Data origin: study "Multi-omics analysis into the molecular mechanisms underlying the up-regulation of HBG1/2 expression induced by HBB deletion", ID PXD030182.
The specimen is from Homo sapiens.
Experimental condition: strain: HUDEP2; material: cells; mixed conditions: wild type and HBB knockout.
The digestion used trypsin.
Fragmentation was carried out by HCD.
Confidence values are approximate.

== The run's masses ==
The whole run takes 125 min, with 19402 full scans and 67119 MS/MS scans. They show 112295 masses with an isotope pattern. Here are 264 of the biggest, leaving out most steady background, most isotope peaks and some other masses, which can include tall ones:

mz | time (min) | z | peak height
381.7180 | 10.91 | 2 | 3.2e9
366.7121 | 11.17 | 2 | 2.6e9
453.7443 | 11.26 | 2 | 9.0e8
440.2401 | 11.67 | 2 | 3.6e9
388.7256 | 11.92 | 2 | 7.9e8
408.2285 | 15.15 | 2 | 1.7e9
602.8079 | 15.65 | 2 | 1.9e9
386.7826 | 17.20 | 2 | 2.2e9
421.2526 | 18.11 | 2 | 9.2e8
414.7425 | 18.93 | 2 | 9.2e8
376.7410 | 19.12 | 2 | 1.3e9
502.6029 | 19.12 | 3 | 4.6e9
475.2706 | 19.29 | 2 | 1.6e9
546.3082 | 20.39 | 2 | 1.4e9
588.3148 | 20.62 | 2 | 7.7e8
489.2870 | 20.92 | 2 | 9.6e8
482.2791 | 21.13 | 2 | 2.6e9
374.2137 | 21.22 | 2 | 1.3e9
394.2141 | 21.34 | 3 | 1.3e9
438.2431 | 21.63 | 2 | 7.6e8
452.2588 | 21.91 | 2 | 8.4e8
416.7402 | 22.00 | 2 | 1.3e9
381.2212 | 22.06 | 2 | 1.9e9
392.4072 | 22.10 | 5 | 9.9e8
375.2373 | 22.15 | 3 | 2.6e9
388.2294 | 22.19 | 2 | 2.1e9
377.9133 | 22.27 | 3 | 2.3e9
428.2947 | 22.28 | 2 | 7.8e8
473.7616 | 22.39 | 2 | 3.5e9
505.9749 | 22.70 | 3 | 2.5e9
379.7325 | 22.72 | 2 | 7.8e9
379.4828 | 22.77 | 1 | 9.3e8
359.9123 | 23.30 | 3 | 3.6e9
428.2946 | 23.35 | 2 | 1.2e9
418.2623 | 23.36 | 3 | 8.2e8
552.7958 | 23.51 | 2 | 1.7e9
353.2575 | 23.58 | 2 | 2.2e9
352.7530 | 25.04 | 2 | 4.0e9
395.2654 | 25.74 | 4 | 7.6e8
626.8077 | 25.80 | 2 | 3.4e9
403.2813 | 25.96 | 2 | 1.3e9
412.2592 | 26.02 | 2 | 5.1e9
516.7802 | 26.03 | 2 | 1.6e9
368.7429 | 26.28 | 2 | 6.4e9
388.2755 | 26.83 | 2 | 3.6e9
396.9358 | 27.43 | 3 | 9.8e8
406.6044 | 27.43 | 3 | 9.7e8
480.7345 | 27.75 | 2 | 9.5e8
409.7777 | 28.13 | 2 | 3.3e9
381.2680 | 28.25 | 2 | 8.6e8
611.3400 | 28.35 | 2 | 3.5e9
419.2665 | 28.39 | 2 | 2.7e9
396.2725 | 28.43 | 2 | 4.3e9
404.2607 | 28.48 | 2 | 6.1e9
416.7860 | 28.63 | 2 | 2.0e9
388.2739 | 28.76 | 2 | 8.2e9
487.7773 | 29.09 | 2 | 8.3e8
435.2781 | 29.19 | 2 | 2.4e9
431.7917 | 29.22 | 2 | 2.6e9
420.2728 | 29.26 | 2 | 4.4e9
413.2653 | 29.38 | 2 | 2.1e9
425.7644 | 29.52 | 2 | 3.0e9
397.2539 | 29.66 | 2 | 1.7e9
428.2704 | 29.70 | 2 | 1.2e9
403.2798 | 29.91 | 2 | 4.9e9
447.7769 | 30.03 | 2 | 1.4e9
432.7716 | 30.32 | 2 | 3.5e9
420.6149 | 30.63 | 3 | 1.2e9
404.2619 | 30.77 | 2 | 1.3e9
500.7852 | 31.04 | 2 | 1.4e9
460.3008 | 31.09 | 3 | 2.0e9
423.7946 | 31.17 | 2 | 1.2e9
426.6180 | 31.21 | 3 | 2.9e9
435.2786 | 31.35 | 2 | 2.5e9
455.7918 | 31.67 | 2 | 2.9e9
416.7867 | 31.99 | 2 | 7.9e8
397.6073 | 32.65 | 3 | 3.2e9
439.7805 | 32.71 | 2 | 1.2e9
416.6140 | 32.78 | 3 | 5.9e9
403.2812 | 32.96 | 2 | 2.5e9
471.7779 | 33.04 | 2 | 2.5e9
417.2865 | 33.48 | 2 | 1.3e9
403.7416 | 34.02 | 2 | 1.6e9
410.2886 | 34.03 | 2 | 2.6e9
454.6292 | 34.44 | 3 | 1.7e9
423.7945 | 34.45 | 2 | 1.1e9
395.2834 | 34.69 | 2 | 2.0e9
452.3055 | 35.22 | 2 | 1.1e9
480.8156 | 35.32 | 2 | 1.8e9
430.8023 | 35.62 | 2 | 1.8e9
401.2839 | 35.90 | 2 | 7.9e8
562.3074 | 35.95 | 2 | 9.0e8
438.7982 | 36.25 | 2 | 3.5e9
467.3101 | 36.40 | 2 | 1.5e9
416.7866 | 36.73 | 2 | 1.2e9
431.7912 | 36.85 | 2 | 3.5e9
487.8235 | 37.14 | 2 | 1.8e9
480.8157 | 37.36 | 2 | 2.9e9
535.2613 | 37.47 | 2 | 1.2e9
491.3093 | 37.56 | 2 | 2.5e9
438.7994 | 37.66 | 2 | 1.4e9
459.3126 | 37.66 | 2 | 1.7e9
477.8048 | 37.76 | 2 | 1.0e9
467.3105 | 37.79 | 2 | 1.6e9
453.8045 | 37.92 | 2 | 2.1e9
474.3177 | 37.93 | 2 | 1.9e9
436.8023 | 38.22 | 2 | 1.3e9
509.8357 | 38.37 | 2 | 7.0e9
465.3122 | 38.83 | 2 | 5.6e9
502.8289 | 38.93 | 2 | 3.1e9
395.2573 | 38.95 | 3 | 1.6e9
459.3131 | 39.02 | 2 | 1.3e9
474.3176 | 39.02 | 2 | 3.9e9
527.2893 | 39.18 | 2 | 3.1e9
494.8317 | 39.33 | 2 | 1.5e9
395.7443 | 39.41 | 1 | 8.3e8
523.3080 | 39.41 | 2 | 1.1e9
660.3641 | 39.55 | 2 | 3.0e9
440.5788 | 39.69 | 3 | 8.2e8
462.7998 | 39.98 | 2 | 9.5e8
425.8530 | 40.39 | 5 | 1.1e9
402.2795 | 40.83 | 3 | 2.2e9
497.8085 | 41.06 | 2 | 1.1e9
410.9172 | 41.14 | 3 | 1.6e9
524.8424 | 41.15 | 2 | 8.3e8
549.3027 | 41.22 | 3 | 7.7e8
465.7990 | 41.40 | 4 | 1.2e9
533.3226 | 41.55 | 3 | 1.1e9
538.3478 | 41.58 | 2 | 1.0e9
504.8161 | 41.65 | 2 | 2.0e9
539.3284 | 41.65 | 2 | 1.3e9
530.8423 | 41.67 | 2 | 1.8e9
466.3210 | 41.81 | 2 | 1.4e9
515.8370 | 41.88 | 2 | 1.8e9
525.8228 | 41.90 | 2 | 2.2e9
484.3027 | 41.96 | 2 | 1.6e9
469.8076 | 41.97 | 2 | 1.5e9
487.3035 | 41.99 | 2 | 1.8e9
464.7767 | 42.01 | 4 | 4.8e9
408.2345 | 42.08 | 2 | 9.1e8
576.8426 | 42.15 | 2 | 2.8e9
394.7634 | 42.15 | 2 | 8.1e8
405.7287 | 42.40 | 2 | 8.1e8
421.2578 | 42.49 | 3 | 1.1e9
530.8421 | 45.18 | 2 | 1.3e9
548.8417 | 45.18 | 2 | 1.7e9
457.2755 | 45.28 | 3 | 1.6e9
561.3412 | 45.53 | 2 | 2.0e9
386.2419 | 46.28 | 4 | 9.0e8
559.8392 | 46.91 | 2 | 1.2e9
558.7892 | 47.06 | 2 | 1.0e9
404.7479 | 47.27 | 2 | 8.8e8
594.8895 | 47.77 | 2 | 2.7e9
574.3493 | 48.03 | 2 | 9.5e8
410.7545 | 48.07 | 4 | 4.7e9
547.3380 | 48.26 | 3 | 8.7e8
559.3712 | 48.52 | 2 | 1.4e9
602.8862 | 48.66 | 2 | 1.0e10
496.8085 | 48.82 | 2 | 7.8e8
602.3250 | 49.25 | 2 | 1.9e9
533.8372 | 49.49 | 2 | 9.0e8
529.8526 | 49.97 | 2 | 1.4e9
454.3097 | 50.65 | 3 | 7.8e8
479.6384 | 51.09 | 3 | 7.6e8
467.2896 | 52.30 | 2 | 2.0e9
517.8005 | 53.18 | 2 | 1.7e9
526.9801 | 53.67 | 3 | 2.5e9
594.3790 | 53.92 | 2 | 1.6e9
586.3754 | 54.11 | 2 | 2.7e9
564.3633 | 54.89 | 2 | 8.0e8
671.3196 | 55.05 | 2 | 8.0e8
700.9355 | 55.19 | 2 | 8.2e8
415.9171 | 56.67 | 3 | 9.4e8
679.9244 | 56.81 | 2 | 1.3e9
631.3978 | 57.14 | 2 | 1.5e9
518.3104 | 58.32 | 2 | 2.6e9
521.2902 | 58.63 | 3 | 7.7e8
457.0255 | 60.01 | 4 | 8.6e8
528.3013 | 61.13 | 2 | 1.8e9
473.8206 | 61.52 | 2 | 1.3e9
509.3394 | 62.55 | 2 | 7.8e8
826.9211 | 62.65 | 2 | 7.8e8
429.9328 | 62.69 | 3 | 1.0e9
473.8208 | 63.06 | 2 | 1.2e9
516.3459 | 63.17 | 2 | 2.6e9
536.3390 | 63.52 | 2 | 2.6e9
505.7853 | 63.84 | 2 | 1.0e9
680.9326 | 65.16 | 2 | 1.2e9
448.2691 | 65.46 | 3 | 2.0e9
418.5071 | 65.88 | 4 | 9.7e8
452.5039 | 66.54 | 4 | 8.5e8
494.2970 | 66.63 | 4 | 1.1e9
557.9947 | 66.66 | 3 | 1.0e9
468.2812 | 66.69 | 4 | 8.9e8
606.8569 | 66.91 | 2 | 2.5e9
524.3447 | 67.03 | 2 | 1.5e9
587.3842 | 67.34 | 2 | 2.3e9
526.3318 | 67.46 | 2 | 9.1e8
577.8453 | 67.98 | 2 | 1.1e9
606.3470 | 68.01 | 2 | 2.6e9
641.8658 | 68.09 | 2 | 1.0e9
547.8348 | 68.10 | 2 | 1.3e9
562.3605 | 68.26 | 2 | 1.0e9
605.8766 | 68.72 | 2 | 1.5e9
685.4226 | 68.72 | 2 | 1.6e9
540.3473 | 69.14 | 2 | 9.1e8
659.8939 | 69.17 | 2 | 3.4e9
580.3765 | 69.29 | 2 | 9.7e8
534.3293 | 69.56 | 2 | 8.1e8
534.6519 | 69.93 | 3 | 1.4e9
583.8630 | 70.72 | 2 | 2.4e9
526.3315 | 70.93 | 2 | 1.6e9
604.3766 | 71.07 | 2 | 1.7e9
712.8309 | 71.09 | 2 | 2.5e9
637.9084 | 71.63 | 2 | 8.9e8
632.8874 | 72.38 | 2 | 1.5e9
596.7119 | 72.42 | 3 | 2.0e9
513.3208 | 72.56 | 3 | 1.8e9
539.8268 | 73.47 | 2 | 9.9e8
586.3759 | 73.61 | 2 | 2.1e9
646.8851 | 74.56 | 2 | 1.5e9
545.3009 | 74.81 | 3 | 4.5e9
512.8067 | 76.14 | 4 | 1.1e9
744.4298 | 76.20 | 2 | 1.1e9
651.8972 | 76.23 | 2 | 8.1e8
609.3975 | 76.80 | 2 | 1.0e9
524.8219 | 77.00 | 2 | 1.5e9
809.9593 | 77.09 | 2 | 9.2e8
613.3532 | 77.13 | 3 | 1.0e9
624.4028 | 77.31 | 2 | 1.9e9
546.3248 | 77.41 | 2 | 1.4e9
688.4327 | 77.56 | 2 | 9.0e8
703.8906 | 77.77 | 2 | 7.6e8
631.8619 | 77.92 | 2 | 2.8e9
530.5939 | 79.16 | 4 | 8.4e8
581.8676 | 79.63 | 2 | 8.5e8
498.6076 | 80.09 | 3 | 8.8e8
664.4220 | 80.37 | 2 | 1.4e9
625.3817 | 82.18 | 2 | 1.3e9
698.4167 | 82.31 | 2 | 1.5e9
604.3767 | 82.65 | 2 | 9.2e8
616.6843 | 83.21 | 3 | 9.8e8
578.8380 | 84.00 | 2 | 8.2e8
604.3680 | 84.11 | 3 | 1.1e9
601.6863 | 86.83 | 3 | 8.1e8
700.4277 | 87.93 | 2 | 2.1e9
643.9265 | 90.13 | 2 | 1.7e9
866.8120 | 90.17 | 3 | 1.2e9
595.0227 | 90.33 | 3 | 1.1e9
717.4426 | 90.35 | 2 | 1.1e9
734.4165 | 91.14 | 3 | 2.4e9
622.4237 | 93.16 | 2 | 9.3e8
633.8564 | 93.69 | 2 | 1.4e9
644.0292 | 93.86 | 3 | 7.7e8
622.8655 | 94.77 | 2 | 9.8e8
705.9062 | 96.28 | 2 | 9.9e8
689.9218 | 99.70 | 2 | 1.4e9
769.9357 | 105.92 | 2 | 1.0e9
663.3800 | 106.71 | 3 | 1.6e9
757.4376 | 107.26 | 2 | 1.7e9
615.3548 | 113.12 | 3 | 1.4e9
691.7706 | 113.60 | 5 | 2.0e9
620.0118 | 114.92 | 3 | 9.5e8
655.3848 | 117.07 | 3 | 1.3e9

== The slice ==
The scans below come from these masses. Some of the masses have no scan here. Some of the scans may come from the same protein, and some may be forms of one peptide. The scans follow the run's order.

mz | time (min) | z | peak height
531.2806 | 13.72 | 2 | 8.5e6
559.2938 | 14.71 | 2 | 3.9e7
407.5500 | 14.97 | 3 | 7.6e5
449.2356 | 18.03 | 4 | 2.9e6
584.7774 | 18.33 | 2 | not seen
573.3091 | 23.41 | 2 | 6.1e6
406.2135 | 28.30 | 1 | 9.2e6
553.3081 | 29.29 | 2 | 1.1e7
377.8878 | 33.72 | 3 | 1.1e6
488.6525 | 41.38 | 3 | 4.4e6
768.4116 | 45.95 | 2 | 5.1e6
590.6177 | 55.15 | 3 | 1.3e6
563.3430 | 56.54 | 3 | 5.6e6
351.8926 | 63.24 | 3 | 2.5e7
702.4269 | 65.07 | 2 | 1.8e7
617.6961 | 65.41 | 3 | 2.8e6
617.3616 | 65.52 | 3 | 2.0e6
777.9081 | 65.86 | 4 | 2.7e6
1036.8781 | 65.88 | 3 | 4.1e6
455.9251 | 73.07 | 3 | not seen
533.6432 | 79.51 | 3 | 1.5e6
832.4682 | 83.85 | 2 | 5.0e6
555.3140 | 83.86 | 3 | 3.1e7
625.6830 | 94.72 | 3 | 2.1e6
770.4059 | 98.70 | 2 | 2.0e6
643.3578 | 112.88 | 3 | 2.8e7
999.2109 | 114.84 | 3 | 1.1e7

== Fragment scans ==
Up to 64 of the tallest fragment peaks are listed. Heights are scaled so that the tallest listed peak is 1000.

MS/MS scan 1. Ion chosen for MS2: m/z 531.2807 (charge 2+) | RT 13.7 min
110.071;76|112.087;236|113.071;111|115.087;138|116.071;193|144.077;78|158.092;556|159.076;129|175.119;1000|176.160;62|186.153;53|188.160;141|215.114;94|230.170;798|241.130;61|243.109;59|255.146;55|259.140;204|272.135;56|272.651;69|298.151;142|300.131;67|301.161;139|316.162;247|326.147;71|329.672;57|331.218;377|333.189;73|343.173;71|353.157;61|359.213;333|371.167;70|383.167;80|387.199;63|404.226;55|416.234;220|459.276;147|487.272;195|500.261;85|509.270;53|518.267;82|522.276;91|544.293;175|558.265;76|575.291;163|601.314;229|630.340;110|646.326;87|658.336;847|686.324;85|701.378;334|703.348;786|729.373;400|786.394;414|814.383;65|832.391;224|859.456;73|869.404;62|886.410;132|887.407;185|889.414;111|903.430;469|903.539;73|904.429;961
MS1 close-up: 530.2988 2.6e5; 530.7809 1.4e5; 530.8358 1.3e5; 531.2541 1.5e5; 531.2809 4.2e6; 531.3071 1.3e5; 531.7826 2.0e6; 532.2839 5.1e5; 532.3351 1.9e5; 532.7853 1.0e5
Peak annotations:
- 175.12: y1
- 658.34: b6
- 230.17: tag ion
- 703.35: y9
- 158.09: y1-NH3
- 786.39: b8
- 729.37: b7
- 331.22: a1
- 701.38: a7
- 359.21: b1
- 316.16: y3-NH3
- 112.09: immonium R-NH3
- 601.31: b5
- 416.23: b2
- 259.14: y2-NH3
- 487.27: b3
- 544.29: b4
- 575.29: y7
- 459.28: a3
- 159.08: internal GT
- 630.34: a6
- 522.28: p-H2O++
- 646.33: y8
- 686.32: y9-NH3
- 500.26: y6-H2O
- 518.27: y6
- 558.27: y7-NH3
- 333.19: y3
- 343.17: y9-H2O++
- 387.20: y4-NH3
- 243.11: internal GAGG
- 404.23: y4
Putative peptide: (+229.16)-EGAGGGAGTR (0.99)

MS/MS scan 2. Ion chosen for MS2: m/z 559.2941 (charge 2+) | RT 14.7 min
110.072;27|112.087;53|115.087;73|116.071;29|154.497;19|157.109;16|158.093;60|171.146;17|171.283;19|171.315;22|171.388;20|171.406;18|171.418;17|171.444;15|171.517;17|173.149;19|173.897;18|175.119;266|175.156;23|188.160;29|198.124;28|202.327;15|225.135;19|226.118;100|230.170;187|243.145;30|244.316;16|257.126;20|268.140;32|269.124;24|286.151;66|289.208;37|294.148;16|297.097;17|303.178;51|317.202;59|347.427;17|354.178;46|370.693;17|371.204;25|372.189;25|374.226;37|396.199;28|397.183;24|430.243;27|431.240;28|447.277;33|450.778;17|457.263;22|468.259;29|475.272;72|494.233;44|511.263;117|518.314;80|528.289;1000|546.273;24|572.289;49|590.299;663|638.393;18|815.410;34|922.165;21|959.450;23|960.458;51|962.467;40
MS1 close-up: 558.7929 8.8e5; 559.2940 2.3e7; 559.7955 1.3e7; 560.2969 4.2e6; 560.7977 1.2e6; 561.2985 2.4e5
Peak annotations:
- 528.29: y4
- 590.30: b4
- 175.12: y1
- 230.17: tag ion
- 511.26: y4-NH3
- 226.12: internal PQ
- 475.27: b3
- 286.15: y2-NH3
- 158.09: y1-NH3
- 317.20: b1
- 112.09: immonium R-NH3
- 303.18: y2
- 572.29: b4-H2O
- 354.18: internal PQQ
- 289.21: a1
- 374.23: b2
- 815.41: b6
- 447.28: a3
- 431.24: y3
- 198.12: internal PQ-CO
- 457.26: b3-H2O
- 257.13: internal QQ
- 157.11: y1-H2O
Putative peptide: (+229.16)-SGTDPQQR (0.99)

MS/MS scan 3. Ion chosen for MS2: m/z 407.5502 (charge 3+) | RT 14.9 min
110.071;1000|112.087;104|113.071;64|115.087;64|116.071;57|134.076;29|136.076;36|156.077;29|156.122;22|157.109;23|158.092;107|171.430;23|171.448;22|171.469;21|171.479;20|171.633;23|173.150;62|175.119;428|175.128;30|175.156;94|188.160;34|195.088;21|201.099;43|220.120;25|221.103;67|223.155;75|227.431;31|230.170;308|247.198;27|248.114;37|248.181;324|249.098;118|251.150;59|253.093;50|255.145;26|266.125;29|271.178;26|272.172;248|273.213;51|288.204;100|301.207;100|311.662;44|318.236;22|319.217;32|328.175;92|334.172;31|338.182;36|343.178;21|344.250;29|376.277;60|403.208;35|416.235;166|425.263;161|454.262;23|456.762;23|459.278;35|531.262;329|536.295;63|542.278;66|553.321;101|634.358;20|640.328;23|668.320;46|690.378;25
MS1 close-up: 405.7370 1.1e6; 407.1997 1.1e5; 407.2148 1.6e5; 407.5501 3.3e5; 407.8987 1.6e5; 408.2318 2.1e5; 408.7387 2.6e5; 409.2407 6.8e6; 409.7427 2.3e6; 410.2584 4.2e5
Peak annotations:
- 110.07: immonium H
- 175.12: y1
- 531.26: b3
- 230.17: tag ion
- 416.24: b2
- 425.26: y3
- 158.09: y1-NH3
- 112.09: immonium R-NH3
- 553.32: y4
- 301.21: b1
- 288.20: y2
- 223.16: internal HI-CO
- 536.30: y4-NH3
- 251.15: internal HI
- 273.21: a1
- 253.09: internal DH
- 668.32: b4
- 403.21: y6++
- 266.13: internal HQ
- 271.18: y2-NH3
- 690.38: y5
- 157.11: y1-H2O
- 640.33: a4
Putative peptide: (+229.16)-AN(+0.98)DHQHIR (0.99)

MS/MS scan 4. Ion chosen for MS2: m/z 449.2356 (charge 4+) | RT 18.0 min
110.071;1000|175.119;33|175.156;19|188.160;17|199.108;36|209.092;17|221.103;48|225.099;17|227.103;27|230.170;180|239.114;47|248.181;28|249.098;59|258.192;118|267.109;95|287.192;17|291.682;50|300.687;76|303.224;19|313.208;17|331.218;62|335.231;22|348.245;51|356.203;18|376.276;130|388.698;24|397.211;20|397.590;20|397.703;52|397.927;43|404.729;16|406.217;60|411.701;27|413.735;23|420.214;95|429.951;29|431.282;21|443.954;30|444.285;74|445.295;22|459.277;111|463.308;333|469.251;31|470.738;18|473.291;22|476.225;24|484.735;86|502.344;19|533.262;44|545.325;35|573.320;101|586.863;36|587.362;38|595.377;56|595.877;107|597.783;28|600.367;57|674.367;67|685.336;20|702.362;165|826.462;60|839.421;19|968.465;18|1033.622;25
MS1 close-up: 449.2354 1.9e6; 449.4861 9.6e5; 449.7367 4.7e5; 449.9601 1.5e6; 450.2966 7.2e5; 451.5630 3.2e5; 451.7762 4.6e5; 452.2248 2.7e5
Peak annotations:
- 110.07: immonium H
- 463.31: y2
- 230.17: tag ion
- 702.36: b4
- 376.28: y1
- 459.28: b2
- 573.32: b3
- 267.11: internal EH
- 420.21: b5++
- 484.74: b6++
- 300.69: y3++
- 674.37: a4
- 331.22: b1
- 826.46: y5
- 249.10: internal EH-H2O
- 600.37: y3
- 291.68: y3-H2O++
- 239.11: internal EH-CO
- 533.26: b7++
- 199.11: internal EP-CO
- 545.33: a3
- 469.25: y6-H2O++
- 597.78: b8++
- 411.70: b5-NH3++
- 227.10: internal EP
- 476.23: b6-NH3++
- 413.74: y5++
- 445.30: y2-H2O
- 431.28: a2
- 685.34: b4-NH3
- 839.42: b5
- 303.22: a1
- 356.20: y4-H2O++
- 968.47: b6
- 209.09: internal EP-H2O
- 225.10: internal HS
- 404.73: y5-H2O++
Putative peptide: (+229.16)-TQNEHEPEHSK(+229.16) (0.99)

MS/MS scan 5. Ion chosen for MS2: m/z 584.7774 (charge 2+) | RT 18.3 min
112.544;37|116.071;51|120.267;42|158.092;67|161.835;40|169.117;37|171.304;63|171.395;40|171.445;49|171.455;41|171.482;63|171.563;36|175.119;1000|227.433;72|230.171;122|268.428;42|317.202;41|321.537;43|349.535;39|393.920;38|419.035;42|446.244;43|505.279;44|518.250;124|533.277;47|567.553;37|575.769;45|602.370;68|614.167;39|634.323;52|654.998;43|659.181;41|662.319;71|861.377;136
Peak annotations: none
Putative peptide: unassigned

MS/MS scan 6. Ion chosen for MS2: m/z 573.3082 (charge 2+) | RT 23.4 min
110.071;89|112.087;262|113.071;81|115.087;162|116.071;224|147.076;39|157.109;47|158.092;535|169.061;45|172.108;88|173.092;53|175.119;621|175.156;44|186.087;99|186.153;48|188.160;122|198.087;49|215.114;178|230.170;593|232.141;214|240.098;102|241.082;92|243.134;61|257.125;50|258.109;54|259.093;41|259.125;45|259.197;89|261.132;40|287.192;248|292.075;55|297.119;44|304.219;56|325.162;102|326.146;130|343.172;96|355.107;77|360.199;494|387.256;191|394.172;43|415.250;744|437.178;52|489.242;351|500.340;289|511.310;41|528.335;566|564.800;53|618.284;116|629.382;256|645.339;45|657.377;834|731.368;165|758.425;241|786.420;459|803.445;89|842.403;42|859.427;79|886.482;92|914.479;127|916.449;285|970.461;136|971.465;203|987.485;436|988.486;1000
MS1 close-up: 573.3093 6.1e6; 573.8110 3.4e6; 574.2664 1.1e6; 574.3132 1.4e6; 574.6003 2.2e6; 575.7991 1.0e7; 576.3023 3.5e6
Peak annotations:
- 657.38: b4
- 415.25: b2
- 175.12: y1
- 230.17: tag ion
- 528.34: b3
- 158.09: y1-NH3
- 360.20: y3
- 786.42: b5
- 489.24: y4
- 500.34: a3
- 112.09: immonium R-NH3
- 629.38: a4
- 287.19: b1
- 758.43: a5
- 232.14: y2
- 387.26: a2
- 215.11: y2-NH3
- 731.37: y6
- 914.48: b6
- 618.28: y5
- 240.10: internal EQ-H2O
- 186.09: internal QG
- 343.17: y3-NH3
- 886.48: a6
- 241.08: internal EE-H2O
- 259.20: a1
- 859.43: y7
- 243.13: internal LE
- 258.11: internal EQ
- 564.80: p-NH3++
- 157.11: y1-H2O
- 842.40: y7-NH3
- 511.31: b3-NH3
- 259.09: internal EE
Putative peptide: (+229.16)-GQLEEQGR (0.99)

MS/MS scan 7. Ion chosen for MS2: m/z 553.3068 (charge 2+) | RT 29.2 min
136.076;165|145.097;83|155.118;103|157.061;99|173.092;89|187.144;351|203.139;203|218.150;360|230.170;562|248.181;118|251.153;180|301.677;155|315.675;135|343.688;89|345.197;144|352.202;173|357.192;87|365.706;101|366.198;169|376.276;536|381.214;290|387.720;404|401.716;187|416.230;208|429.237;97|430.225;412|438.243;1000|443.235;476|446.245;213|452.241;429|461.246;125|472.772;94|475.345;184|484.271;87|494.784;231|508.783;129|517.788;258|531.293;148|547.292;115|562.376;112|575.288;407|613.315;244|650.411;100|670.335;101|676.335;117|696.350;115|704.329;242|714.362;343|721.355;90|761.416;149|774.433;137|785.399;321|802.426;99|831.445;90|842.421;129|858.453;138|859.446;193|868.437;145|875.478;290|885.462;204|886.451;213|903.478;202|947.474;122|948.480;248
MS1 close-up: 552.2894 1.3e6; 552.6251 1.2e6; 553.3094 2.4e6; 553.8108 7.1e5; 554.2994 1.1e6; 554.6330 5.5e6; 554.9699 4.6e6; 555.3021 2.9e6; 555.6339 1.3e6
Peak annotations:
- 230.17: tag ion
- 443.24: b6-H2O++
- 452.24: b6++
- 714.36: b4-NH3
- 785.40: b5-NH3
- 875.48: a6
- 381.21: y7++
- 613.32: b3-NH3
- 886.45: b6-NH3
- 885.46: b6-H2O
- 203.14: y2
- 903.48: b6
- 401.72: b5++
- 366.20: b4++
- 761.42: y7
- 345.20: b1
- 774.43: a5
- 508.78: b7++
- 802.43: b5
- 484.27: b2-NH3
- 357.19: b4-H2O++
Putative peptide: (+229.16)-DRETATIA (0.90)

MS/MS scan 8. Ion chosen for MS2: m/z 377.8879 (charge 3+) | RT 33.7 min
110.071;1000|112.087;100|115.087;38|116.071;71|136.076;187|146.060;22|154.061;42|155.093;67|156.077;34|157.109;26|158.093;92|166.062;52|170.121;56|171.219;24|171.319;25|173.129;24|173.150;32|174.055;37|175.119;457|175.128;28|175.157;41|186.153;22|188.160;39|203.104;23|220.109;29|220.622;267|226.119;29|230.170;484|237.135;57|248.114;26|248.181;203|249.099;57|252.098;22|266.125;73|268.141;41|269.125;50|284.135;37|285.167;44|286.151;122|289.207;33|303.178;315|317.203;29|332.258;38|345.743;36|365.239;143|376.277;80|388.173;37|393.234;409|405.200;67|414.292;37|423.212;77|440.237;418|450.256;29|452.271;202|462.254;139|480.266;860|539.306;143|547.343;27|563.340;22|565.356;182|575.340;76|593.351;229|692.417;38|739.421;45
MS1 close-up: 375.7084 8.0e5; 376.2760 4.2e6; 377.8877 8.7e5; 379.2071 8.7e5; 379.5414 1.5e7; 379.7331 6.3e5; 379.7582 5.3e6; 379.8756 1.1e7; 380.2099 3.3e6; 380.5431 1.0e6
Peak annotations:
- 110.07: immonium H
- 480.27: b2
- 230.17: tag ion
- 175.12: y1
- 440.24: y3
- 393.23: b1
- 303.18: y2
- 220.62: y3++
- 593.35: b3
- 452.27: a2
- 136.08: immonium Y
- 565.36: a3
- 365.24: a1
- 539.31: y4
- 462.25: b2-H2O
- 286.15: y2-NH3
- 112.09: immonium R-NH3
- 158.09: y1-NH3
- 423.21: y3-NH3
- 575.34: b3-H2O
- 266.13: internal HQ
- 237.14: internal VH
- 739.42: y6
- 285.17: y2-H2O
- 692.42: b4
- 157.11: y1-H2O
Putative peptide: (+229.16)-YSLVHQR (0.99)

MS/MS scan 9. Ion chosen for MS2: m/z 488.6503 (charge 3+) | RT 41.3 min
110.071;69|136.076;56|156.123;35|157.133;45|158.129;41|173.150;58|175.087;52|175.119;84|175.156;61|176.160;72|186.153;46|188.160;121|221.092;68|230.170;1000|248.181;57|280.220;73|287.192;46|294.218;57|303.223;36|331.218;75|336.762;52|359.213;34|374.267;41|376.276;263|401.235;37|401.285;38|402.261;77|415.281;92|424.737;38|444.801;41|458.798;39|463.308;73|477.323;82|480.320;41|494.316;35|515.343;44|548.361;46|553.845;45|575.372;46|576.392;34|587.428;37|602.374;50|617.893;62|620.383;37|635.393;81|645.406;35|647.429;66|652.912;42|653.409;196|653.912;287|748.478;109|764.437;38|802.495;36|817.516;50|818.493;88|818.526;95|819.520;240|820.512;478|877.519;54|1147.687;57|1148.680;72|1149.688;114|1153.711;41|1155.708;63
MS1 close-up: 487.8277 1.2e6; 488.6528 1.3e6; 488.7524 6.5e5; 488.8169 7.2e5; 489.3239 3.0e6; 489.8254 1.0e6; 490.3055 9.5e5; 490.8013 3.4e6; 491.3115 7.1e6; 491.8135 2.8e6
Peak annotations:
- 230.17: tag ion
- 376.28: y1
- 748.48: y5
- 415.28: b3++
- 477.32: y2
- 635.39: y4
- 294.22: b1++
- 877.52: y6
- 548.36: y3
- 458.80: b4++
- 587.43: b1
- 494.32: b5++
Putative peptide: (+229.16)-K(+229.16)ELSATK(+229.16) (0.55); else (+229.16)-K(+229.16)LESATK(+229.16) (0.30)
The fragments do not clearly separate these candidates.

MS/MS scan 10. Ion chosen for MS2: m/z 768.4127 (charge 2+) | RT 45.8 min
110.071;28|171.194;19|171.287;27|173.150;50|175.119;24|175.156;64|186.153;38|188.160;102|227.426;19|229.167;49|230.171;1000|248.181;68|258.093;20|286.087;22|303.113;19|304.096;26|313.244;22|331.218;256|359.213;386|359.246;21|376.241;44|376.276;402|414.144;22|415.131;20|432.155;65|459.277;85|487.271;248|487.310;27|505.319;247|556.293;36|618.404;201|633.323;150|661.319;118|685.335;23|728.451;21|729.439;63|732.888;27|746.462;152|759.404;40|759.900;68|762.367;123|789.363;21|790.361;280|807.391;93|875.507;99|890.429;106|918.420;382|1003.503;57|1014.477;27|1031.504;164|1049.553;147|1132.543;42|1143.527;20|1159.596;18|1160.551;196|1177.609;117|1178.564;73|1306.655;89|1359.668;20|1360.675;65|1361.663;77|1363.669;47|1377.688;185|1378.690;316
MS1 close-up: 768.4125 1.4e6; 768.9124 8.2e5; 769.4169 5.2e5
Peak annotations:
- 230.17: tag ion
- 376.28: y1
- 359.21: b1
- 918.42: b5
- 790.36: b4
- 331.22: a1
- 487.27: b2
- 505.32: y2
- 618.40: y3
- 1160.55: b7
- 1031.50: b6
- 746.46: y4
- 633.32: a3
- 1049.55: y6
- 762.37: a4
- 661.32: b3
- 1177.61: y7
- 890.43: a5
- 875.51: y5
- 459.28: a2
- 759.90: p-NH3++
- 432.16: internal QC[+71.0371]E
- 729.44: y4-NH3
- 1003.50: a6
- 759.40: p-H2O++
- 487.31: y2-H2O
- 1014.48: b6-NH3
- 304.10: internal C[+71.0371]E
- 414.14: internal QC[+71.0371]E-H2O
- 286.09: internal C[+71.0371]E-H2O
- 359.25: y1-NH3
- 728.45: y4-H2O
- 1143.53: b7-NH3
- 303.11: internal QC[+71.0371]
- 1159.60: y7-H2O
Putative peptide: [+229.1629]-EQC[+71.0371]EQLEK[+229.1629] (0.90)

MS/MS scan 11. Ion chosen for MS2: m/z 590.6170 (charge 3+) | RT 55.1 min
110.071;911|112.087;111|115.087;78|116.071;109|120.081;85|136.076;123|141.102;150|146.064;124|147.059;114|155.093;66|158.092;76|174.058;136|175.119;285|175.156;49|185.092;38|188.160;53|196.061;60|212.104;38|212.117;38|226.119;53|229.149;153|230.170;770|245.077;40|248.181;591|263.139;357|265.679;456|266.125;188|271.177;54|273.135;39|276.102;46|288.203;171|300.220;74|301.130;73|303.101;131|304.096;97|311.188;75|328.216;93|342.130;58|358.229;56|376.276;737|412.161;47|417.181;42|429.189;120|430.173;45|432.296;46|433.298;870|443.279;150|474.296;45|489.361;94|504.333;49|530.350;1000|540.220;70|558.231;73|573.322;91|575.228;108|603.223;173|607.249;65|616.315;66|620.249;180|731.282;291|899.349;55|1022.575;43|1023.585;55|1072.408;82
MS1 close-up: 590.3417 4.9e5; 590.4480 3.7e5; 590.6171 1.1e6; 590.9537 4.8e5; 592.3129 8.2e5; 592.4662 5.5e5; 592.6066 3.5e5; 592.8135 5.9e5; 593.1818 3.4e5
Peak annotations:
- 530.35: y3
- 110.07: immonium H
- 433.30: y2
- 230.17: tag ion
- 376.28: y1
- 265.68: y3++
- 731.28: b5
- 266.13: internal HQ
- 603.22: b4
- 174.06: b1
- 303.10: b2
- 146.06: a1
- 136.08: immonium Y
- 429.19: internal YHQ
- 575.23: a4
- 1072.41: b8
- 558.23: internal EYHQ
- 301.13: internal YH
- 342.13: internal PED
- 226.12: internal QP
- 412.16: internal EYH-H2O
- 430.17: internal EYH
- 245.08: internal ED
- 273.14: internal YH-CO
Putative peptide: (+42.01)-MEYHQPEDPAPGK(+229.16) (0.99)

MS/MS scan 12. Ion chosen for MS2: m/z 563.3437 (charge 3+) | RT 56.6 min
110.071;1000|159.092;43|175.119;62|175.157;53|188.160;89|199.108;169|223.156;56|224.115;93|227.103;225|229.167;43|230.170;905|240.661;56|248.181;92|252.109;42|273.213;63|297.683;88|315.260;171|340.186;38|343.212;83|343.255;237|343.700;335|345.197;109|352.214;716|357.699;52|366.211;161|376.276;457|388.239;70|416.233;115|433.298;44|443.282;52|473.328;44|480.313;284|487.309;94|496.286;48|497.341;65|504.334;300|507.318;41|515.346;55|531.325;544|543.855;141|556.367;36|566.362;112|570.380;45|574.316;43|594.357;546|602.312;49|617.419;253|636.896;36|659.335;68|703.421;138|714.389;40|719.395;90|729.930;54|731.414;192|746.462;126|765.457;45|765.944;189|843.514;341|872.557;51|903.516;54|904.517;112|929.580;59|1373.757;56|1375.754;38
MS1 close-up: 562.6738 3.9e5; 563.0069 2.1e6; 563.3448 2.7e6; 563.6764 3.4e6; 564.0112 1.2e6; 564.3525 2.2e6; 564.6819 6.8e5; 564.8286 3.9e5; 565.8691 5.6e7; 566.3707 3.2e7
Peak annotations:
- 110.07: immonium H
- 230.17: tag ion
- 594.36: b3
- 376.28: y1
- 843.51: y5
- 504.33: y2
- 480.31: b2
- 617.42: y3
- 343.26: b1
- 227.10: internal PE
- 731.41: b4
- 315.26: a1
- 199.11: internal PE-CO
- 366.21: b4++
- 703.42: a4
- 746.46: y4
- 566.36: a3
- 487.31: y2-NH3
- 224.12: internal HN-CO
- 297.68: b3++
- 240.66: b2++
- 357.70: b4-NH3++
- 252.11: internal HN
- 714.39: b4-NH3
- 340.19: internal LPE
Putative peptide: (+229.16)-IHNHLPEIQK(+229.16) selected as M+1 (0.99)

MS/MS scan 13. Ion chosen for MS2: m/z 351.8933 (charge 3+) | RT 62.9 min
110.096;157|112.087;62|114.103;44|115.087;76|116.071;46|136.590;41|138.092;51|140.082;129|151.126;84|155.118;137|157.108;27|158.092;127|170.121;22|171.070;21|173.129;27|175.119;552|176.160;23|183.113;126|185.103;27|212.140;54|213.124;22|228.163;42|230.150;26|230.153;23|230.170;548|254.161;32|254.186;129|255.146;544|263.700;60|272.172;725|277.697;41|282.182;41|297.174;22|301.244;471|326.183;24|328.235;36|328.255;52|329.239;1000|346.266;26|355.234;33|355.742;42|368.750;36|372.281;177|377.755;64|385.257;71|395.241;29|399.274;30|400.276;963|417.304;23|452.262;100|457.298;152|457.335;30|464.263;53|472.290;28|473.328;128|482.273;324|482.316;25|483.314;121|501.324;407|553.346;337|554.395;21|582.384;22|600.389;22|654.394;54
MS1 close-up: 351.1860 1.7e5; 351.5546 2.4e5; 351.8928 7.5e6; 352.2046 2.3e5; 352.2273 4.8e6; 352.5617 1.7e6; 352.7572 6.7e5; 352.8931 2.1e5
Peak annotations:
- 329.24: b1
- 400.28: b2
- 272.17: y2
- 175.12: y1
- 230.17: tag ion
- 255.15: y2-NH3
- 301.24: a1
- 501.32: b3
- 553.35: y5
- 372.28: a2
- 155.12: internal S(-18.01)L-CO
- 473.33: a3
- 158.09: y1-NH3
- 183.11: internal S(-18.01)L
- 483.31: b3-H2O
- 385.26: y3
- 112.09: immonium R-NH3
- 654.39: y6
- 136.59: y2++
- 282.18: internal VS(-18.01)L
- 254.16: y2-H2O
- 157.11: y1-H2O
- 600.39: b4
- 582.38: b4-H2O
Putative peptide: (+229.16)-VATVS(-18.01)LPR (0.85)

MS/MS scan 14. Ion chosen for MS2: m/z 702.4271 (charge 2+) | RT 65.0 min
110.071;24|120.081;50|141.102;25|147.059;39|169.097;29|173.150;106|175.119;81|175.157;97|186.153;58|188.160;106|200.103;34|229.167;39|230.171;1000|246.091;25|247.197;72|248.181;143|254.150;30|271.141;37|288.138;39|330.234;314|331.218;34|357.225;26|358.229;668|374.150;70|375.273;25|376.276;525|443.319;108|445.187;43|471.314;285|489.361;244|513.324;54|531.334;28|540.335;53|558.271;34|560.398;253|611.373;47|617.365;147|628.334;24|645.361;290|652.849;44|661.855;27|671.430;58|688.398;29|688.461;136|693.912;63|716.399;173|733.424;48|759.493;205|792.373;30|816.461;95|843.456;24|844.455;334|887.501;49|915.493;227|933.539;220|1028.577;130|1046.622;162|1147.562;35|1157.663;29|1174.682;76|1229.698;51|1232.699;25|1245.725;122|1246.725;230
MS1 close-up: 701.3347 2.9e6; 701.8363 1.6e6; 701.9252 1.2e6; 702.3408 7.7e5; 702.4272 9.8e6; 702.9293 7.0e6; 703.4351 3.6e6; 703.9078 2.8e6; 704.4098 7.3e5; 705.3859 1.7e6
Peak annotations:
- 230.17: tag ion
- 358.23: b1
- 376.28: y1
- 844.46: b5
- 330.23: a1
- 645.36: b3
- 471.31: b2
- 560.40: y3
- 489.36: y2
- 915.49: b6
- 933.54: y6
- 759.49: y5
- 716.40: b4
- 1046.62: y7
- 617.37: a3
- 688.46: y4
- 1028.58: b7
- 443.32: a2
- 816.46: a5
- 374.15: internal C[+71.0371]AQ
- 693.91: p-NH3++
- 671.43: y4-NH3
- 887.50: a6
- 445.19: internal C[+71.0371]AQA
- 288.14: internal LC[+71.0371]
- 271.14: internal AQA
- 200.10: internal AQ
- 688.40: a4
- 246.09: internal C[+71.0371]A
- 628.33: b3-NH3
Putative peptide: [+229.1629]-QLC[+71.0371]AQALK[+229.1629] (0.90)

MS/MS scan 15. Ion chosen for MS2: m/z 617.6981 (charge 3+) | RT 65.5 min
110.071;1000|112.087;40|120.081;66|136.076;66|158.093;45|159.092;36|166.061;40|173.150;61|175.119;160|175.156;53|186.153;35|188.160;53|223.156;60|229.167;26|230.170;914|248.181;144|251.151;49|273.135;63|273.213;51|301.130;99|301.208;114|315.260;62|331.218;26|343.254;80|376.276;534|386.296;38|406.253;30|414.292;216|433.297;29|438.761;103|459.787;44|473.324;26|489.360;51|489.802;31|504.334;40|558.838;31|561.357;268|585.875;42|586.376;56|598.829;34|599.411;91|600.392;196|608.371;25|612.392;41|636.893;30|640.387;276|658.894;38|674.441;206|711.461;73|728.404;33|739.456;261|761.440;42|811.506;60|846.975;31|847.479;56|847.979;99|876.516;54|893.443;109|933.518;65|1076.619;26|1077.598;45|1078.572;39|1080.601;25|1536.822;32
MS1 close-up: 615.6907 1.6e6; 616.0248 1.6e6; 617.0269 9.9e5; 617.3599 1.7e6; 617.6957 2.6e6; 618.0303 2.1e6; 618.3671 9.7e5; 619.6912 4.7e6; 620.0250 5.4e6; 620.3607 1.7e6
Peak annotations:
- 110.07: immonium H
- 230.17: tag ion
- 376.28: y1
- 640.39: b4
- 561.36: y3
- 739.46: b5
- 414.29: b2
- 674.44: y4
- 301.21: b1
- 438.76: b6++
- 301.13: internal HY
- 711.46: a5
- 136.08: immonium Y
- 273.14: internal HY-CO
- 811.51: y5
- 223.16: internal HL-CO
- 876.52: b6
- 273.21: a1
- 251.15: internal HL
- 612.39: a4
- 504.33: y2
- 386.30: a2
- 406.25: y5++
Putative peptide: (+229.16)-ALPEVHYHLGQK(+229.16) selected as M+1 (0.99)

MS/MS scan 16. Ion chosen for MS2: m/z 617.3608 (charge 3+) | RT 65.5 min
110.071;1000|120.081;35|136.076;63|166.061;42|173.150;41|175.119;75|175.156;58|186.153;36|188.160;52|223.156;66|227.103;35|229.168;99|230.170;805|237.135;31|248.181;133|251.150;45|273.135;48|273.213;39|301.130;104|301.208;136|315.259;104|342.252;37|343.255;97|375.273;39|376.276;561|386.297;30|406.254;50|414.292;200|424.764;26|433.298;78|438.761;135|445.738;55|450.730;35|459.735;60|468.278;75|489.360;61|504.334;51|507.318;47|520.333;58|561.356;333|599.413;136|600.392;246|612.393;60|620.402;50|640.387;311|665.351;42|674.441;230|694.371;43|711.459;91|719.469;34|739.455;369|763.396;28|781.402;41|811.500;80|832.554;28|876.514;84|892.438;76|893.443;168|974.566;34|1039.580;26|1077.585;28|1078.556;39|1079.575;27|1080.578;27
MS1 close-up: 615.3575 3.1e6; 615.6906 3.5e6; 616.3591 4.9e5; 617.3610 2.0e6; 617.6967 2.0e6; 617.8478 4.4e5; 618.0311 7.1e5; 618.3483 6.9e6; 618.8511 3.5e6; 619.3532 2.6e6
Peak annotations:
- 110.07: immonium H
- 230.17: tag ion
- 376.28: y1
- 739.46: b5
- 561.36: y3
- 640.39: b4
- 674.44: y4
- 414.29: b2
- 301.21: b1
- 438.76: b6++
- 301.13: internal HY
- 711.46: a5
- 876.51: b6
- 811.50: y5
- 223.16: internal HL-CO
- 136.08: immonium Y
- 612.39: a4
- 504.33: y2
- 406.25: y5++
- 273.14: internal HY-CO
- 251.15: internal HL
- 273.21: a1
- 227.10: internal PE
- 974.57: y6
- 237.14: internal VH
- 386.30: a2
- 1039.58: b7
Putative peptide: (+229.16)-ALPEVHYHLGQK(+229.16) (0.99)

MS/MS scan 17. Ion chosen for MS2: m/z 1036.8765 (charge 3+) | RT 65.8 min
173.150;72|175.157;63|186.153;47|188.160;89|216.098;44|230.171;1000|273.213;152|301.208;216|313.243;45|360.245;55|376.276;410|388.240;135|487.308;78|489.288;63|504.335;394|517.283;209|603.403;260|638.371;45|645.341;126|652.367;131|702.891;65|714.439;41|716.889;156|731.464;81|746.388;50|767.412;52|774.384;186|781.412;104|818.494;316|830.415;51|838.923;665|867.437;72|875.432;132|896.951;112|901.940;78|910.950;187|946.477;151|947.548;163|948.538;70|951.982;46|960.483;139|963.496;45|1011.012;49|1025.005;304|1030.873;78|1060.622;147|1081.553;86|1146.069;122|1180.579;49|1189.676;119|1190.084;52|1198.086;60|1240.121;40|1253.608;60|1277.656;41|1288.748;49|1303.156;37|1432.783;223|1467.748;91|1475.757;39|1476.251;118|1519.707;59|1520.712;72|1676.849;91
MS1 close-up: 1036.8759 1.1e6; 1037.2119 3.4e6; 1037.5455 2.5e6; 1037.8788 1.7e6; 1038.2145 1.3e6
Peak annotations:
- 230.17: tag ion
- 838.92: b11++
- 376.28: y1
- 504.34: y2
- 818.49: y5
- 1025.01: b15++
- 603.40: y3
- 1432.78: b9
- 301.21: b1
- 517.28: b3
- 910.95: b13++
- 774.38: b5
- 716.89: b9++
- 273.21: a1
- 946.48: b7
- 1060.62: y7
- 960.48: b14++
- 388.24: b2
- 875.43: b6
- 652.37: b8++
- 645.34: b4
- 1146.07: b17++
- 781.41: b10++
- 1676.85: b11
- 1081.55: b16++
- 731.46: y4
- 487.31: y2-NH3
- 901.94: b13-H2O++
- 1030.87: p-H2O+++
- 867.44: b12++
- 489.29: a3
- 1253.61: b19++
- 360.25: a2
- 830.42: b11-NH3++
- 746.39: a5
- 1180.58: b18-H2O++
- 216.10: internal SQ
- 714.44: y4-NH3
- 1303.16: b20++
Putative peptide: (+229.16)-ASEQETAK(+229.16)EEDGSVELESQVQK(+229.16) (0.99)

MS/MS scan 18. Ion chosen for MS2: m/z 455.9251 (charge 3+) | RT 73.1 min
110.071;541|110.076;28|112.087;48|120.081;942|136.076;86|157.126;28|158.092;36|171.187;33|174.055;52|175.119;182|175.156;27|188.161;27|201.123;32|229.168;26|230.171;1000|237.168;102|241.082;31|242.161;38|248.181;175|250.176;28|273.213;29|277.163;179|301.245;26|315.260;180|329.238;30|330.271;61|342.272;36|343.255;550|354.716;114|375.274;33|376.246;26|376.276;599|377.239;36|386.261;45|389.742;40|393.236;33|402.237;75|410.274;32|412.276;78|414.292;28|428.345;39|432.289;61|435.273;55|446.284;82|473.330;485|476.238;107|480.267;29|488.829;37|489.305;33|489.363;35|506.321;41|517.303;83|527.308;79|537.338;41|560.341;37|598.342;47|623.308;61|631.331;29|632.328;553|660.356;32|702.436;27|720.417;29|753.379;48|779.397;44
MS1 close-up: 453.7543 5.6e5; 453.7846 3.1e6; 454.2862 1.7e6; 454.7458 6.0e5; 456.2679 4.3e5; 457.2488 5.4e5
Peak annotations:
- 230.17: tag ion
- 120.08: immonium F
- 376.28: y1
- 632.33: b3
- 343.26: b1
- 473.33: y2
- 315.26: a1
- 237.17: y2++
- 517.30: b2
- 779.40: b4
- 489.31: a2
Putative peptide: [+229.1629]-LC[+71.0371]DFNPK[+229.1629] (0.90)

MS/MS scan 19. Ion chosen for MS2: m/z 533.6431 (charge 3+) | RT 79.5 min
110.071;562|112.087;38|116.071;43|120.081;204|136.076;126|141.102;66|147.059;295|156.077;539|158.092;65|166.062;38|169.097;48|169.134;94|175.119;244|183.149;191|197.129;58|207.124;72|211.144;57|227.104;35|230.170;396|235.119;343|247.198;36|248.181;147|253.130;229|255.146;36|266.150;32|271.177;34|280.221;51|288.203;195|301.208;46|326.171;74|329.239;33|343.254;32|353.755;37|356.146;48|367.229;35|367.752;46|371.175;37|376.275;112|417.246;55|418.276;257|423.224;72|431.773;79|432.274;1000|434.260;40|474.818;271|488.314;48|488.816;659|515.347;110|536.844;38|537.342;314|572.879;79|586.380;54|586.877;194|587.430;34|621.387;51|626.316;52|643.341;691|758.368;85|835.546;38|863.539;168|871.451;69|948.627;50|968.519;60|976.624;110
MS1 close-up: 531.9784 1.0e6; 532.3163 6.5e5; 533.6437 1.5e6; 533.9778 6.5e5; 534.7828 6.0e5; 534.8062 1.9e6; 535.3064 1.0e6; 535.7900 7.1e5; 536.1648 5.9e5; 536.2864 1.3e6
Peak annotations:
- 432.27: b3++
- 488.82: b4++
- 110.07: immonium H
- 156.08: y1
- 230.17: tag ion
- 235.12: y2-H2O
- 537.34: b5++
- 253.13: y2
- 120.08: immonium F
- 586.88: b6++
- 183.15: internal IP-CO
- 863.54: b3
- 976.62: b4
- 169.13: internal PV-CO
- 197.13: internal PV
- 211.14: internal IP
- 948.63: a4
- 367.75: b2++
- 835.55: a3
- 371.18: internal PVC[+71.0371]
- 587.43: b1
Putative peptide: [+229.1629]-K[+229.1629]FEIPVC[+71.0371]PH (0.90)

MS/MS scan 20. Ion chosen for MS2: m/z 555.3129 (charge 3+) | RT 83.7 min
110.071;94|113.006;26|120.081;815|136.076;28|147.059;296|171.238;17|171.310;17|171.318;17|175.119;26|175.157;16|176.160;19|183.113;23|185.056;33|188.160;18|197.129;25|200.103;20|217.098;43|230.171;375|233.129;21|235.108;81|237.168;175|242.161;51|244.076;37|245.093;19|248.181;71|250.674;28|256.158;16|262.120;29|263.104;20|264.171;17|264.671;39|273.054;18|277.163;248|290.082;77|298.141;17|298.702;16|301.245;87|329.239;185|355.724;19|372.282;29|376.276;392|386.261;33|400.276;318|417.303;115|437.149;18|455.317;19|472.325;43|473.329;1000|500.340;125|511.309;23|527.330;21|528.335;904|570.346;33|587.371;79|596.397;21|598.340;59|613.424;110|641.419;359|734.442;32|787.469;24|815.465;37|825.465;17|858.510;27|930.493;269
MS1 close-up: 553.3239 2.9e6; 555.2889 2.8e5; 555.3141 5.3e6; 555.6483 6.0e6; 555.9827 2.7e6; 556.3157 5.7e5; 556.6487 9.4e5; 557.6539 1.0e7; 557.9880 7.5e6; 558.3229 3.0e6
Compared with scan 18, this peptide measures about 298.16 Da heavier. Recurring here: that scan's y1, y2 and y2++. Shifted by that mass: that scan's b1 to 641.42 (b4 here), b2 to 815.47 (b5 here), b3 to 930.49 (b6 here).
Peak annotations:
- 473.33: y2
- 528.34: b3
- 120.08: immonium F
- 376.28: y1
- 230.17: tag ion
- 641.42: b4
- 400.28: b2
- 930.49: b6
- 329.24: b1
- 237.17: y2++
- 500.34: a3
- 613.42: a4
- 301.25: a1
- 235.11: internal DF-CO
- 587.37: y3
- 290.08: internal C[+71.0371]D
- 815.47: b5
- 570.35: y3-NH3
- 734.44: y4
- 372.28: a2
- 262.12: internal FN
- 787.47: a5
- 511.31: b3-NH3
- 200.10: internal AQ
- 263.10: internal DF
- 455.32: y2-H2O
- 437.15: internal C[+71.0371]DF
Putative peptide: [+229.1629]-VAQLC[+71.0371]DFNPK[+229.1629] (0.90)

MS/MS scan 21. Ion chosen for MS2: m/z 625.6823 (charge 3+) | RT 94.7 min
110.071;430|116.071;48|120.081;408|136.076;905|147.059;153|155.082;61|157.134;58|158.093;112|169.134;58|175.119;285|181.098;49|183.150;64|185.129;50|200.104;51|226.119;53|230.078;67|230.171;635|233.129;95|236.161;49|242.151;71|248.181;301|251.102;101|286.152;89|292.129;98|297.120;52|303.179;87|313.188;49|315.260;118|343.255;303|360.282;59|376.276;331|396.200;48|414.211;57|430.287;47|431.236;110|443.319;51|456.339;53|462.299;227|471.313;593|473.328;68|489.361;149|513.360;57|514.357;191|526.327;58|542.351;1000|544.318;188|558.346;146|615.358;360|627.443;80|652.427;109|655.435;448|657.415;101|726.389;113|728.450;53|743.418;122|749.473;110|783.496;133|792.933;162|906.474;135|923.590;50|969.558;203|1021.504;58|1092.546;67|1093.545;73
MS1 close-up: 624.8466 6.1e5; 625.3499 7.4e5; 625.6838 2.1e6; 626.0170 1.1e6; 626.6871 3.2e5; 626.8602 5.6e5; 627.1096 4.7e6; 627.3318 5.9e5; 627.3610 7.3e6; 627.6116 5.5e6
Peak annotations:
- 542.35: b3
- 136.08: immonium Y
- 230.17: tag ion
- 471.31: b2
- 655.44: b4
- 615.36: y5
- 343.26: b1
- 175.12: y1
- 969.56: b7
- 514.36: a3
- 544.32: y4
- 906.47: y7
- 783.50: b5
- 743.42: y6
- 315.26: a1
- 726.39: y6-NH3
- 158.09: y1-NH3
- 431.24: y3
- 292.13: internal YQ
- 286.15: y2-NH3
- 303.18: y2
- 627.44: a4
- 1093.55: y9 isotope
- 242.15: internal LQ
- 1092.55: y9
- 157.13: internal AL-CO
- 1021.50: y8
- 414.21: y3-NH3
- 443.32: a2
- 200.10: internal QA
- 185.13: internal AL
- 313.19: internal QAL
Putative peptide: (+229.16)-LQALQADYQALQQR (0.99)

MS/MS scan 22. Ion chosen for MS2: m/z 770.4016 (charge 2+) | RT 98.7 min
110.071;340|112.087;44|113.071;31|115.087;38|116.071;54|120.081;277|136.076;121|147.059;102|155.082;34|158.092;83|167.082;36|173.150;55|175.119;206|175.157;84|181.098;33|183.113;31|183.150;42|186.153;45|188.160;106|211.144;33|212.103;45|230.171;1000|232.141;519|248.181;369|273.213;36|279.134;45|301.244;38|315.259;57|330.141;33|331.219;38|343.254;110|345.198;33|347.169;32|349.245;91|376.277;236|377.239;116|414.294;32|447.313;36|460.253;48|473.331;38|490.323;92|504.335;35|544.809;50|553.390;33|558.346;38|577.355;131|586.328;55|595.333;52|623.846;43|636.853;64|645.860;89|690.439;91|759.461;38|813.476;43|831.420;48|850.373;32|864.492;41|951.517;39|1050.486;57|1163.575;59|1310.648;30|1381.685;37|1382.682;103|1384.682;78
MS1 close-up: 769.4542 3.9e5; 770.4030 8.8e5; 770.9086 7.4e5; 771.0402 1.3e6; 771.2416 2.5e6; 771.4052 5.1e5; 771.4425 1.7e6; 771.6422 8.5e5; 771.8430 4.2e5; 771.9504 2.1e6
Peak annotations:
- 230.17: tag ion
- 232.14: y2
- 120.08: immonium F
- 175.12: y1
- 577.36: b3
- 377.24: b1
- 490.32: b2
- 349.25: a1
- 690.44: b4
- 158.09: y1-NH3
- 1163.58: y10
- 1050.49: y9
- 460.25: y4
- 112.09: immonium R-NH3
- 864.49: b5
- 951.52: b6
- 330.14: y3-NH3
- 347.17: y3
- 850.37: y7
Putative peptide: [+229.1629]-FLSLC[+71.0371]SELDGR (0.90)

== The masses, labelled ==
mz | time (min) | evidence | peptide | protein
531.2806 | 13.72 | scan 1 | (+229.16)-EGAGGGAGTR | TUT1
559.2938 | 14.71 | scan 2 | (+229.16)-SGTDPQQR | GALT
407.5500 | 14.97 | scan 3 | (+229.16)-AN(+0.98)DHQHIR | GALT
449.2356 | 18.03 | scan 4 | (+229.16)-TQNEHEPEHSK(+229.16) | CEP120
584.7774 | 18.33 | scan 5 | unlabelled | -
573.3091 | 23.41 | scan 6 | (+229.16)-GQLEEQGR | FYCO1
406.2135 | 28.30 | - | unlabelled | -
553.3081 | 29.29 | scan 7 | (+229.16)-DRETATIA | GALT
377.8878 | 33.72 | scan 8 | (+229.16)-YSLVHQR | FYCO1
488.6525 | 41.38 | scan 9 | (+229.16)-K(+229.16)ELSATK(+229.16) (uncertain) | -
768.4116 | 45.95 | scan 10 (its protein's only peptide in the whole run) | [+229.1629]-EQC[+71.0371]EQLEK[+229.1629] | UQCRHL (or a close relative) (rests on one peptide)
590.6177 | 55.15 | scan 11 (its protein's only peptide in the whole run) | (+42.01)-MEYHQPEDPAPGK(+229.16) | MINDY1 (rests on one peptide)
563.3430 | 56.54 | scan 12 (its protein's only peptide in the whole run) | (+229.16)-IHNHLPEIQK(+229.16) selected as M+1 | OXA1L (rests on one peptide)
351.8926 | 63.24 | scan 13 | (+229.16)-VATVS(-18.01)LPR | Trypsin (P00761) of Sus scrofa, a contaminant
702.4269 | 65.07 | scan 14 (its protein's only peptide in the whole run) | [+229.1629]-QLC[+71.0371]AQALK[+229.1629] | ENOSF1 (rests on one peptide)
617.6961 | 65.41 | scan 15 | (+229.16)-ALPEVHYHLGQK(+229.16) selected as M+1 | GALT
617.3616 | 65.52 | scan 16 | (+229.16)-ALPEVHYHLGQK(+229.16) | GALT
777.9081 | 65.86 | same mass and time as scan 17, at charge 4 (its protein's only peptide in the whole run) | (+229.16)-ASEQETAK(+229.16)EEDGSVELESQVQK(+229.16) | ARK2N (rests on one peptide)
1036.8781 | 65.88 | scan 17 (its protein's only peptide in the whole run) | (+229.16)-ASEQETAK(+229.16)EEDGSVELESQVQK(+229.16) | ARK2N (rests on one peptide)
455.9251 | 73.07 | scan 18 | [+229.1629]-LC[+71.0371]DFNPK[+229.1629] | CLTB (or a close relative)
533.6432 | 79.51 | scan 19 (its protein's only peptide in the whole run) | [+229.1629]-K[+229.1629]FEIPVC[+71.0371]PH | ENOSF1 (rests on one peptide)
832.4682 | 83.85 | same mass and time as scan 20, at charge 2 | [+229.1629]-VAQLC[+71.0371]DFNPK[+229.1629] | CLTB
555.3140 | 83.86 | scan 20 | [+229.1629]-VAQLC[+71.0371]DFNPK[+229.1629] | CLTB
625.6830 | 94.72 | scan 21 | (+229.16)-LQALQADYQALQQR | FYCO1
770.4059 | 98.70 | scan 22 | [+229.1629]-FLSLC[+71.0371]SELDGR | TUT1
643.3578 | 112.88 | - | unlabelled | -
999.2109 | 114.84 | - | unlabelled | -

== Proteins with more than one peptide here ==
- Scans 1 and 22: 2 peptides of Speckle targeted PIP5K1A-regulated poly(A) polymerase (TUT1, Q9H6E5). These scans cover residues 395-405 and 791-800 of its 874 residues.
- Scans 2, 3, 7, 15 and 16: 4 peptides of Galactose-1-phosphate uridylyltransferase (GALT, P07902). These scans cover residues 4-11, 26-33 and 360-379 of its 379 residues.
- Scans 6, 8 and 21: 3 peptides of FYVE and coiled-coil domain-containing protein 1 (FYCO1, Q9BQS8). These scans cover residues 110-116, 639-652 and 1030-1037 of its 1478 residues.
- Scans 14 and 19: 2 peptides of Mitochondrial enolase superfamily member 1 (ENOSF1, Q7L5Y1). These scans cover residues 206-213 and 347-355 of its 443 residues.
- Scans 18 and 20: 2 peptides of Clathrin light chain B (CLTB, P09497). These scans cover residues 195-204 of its 229 residues. 1 of the peptides could also come from a close relative.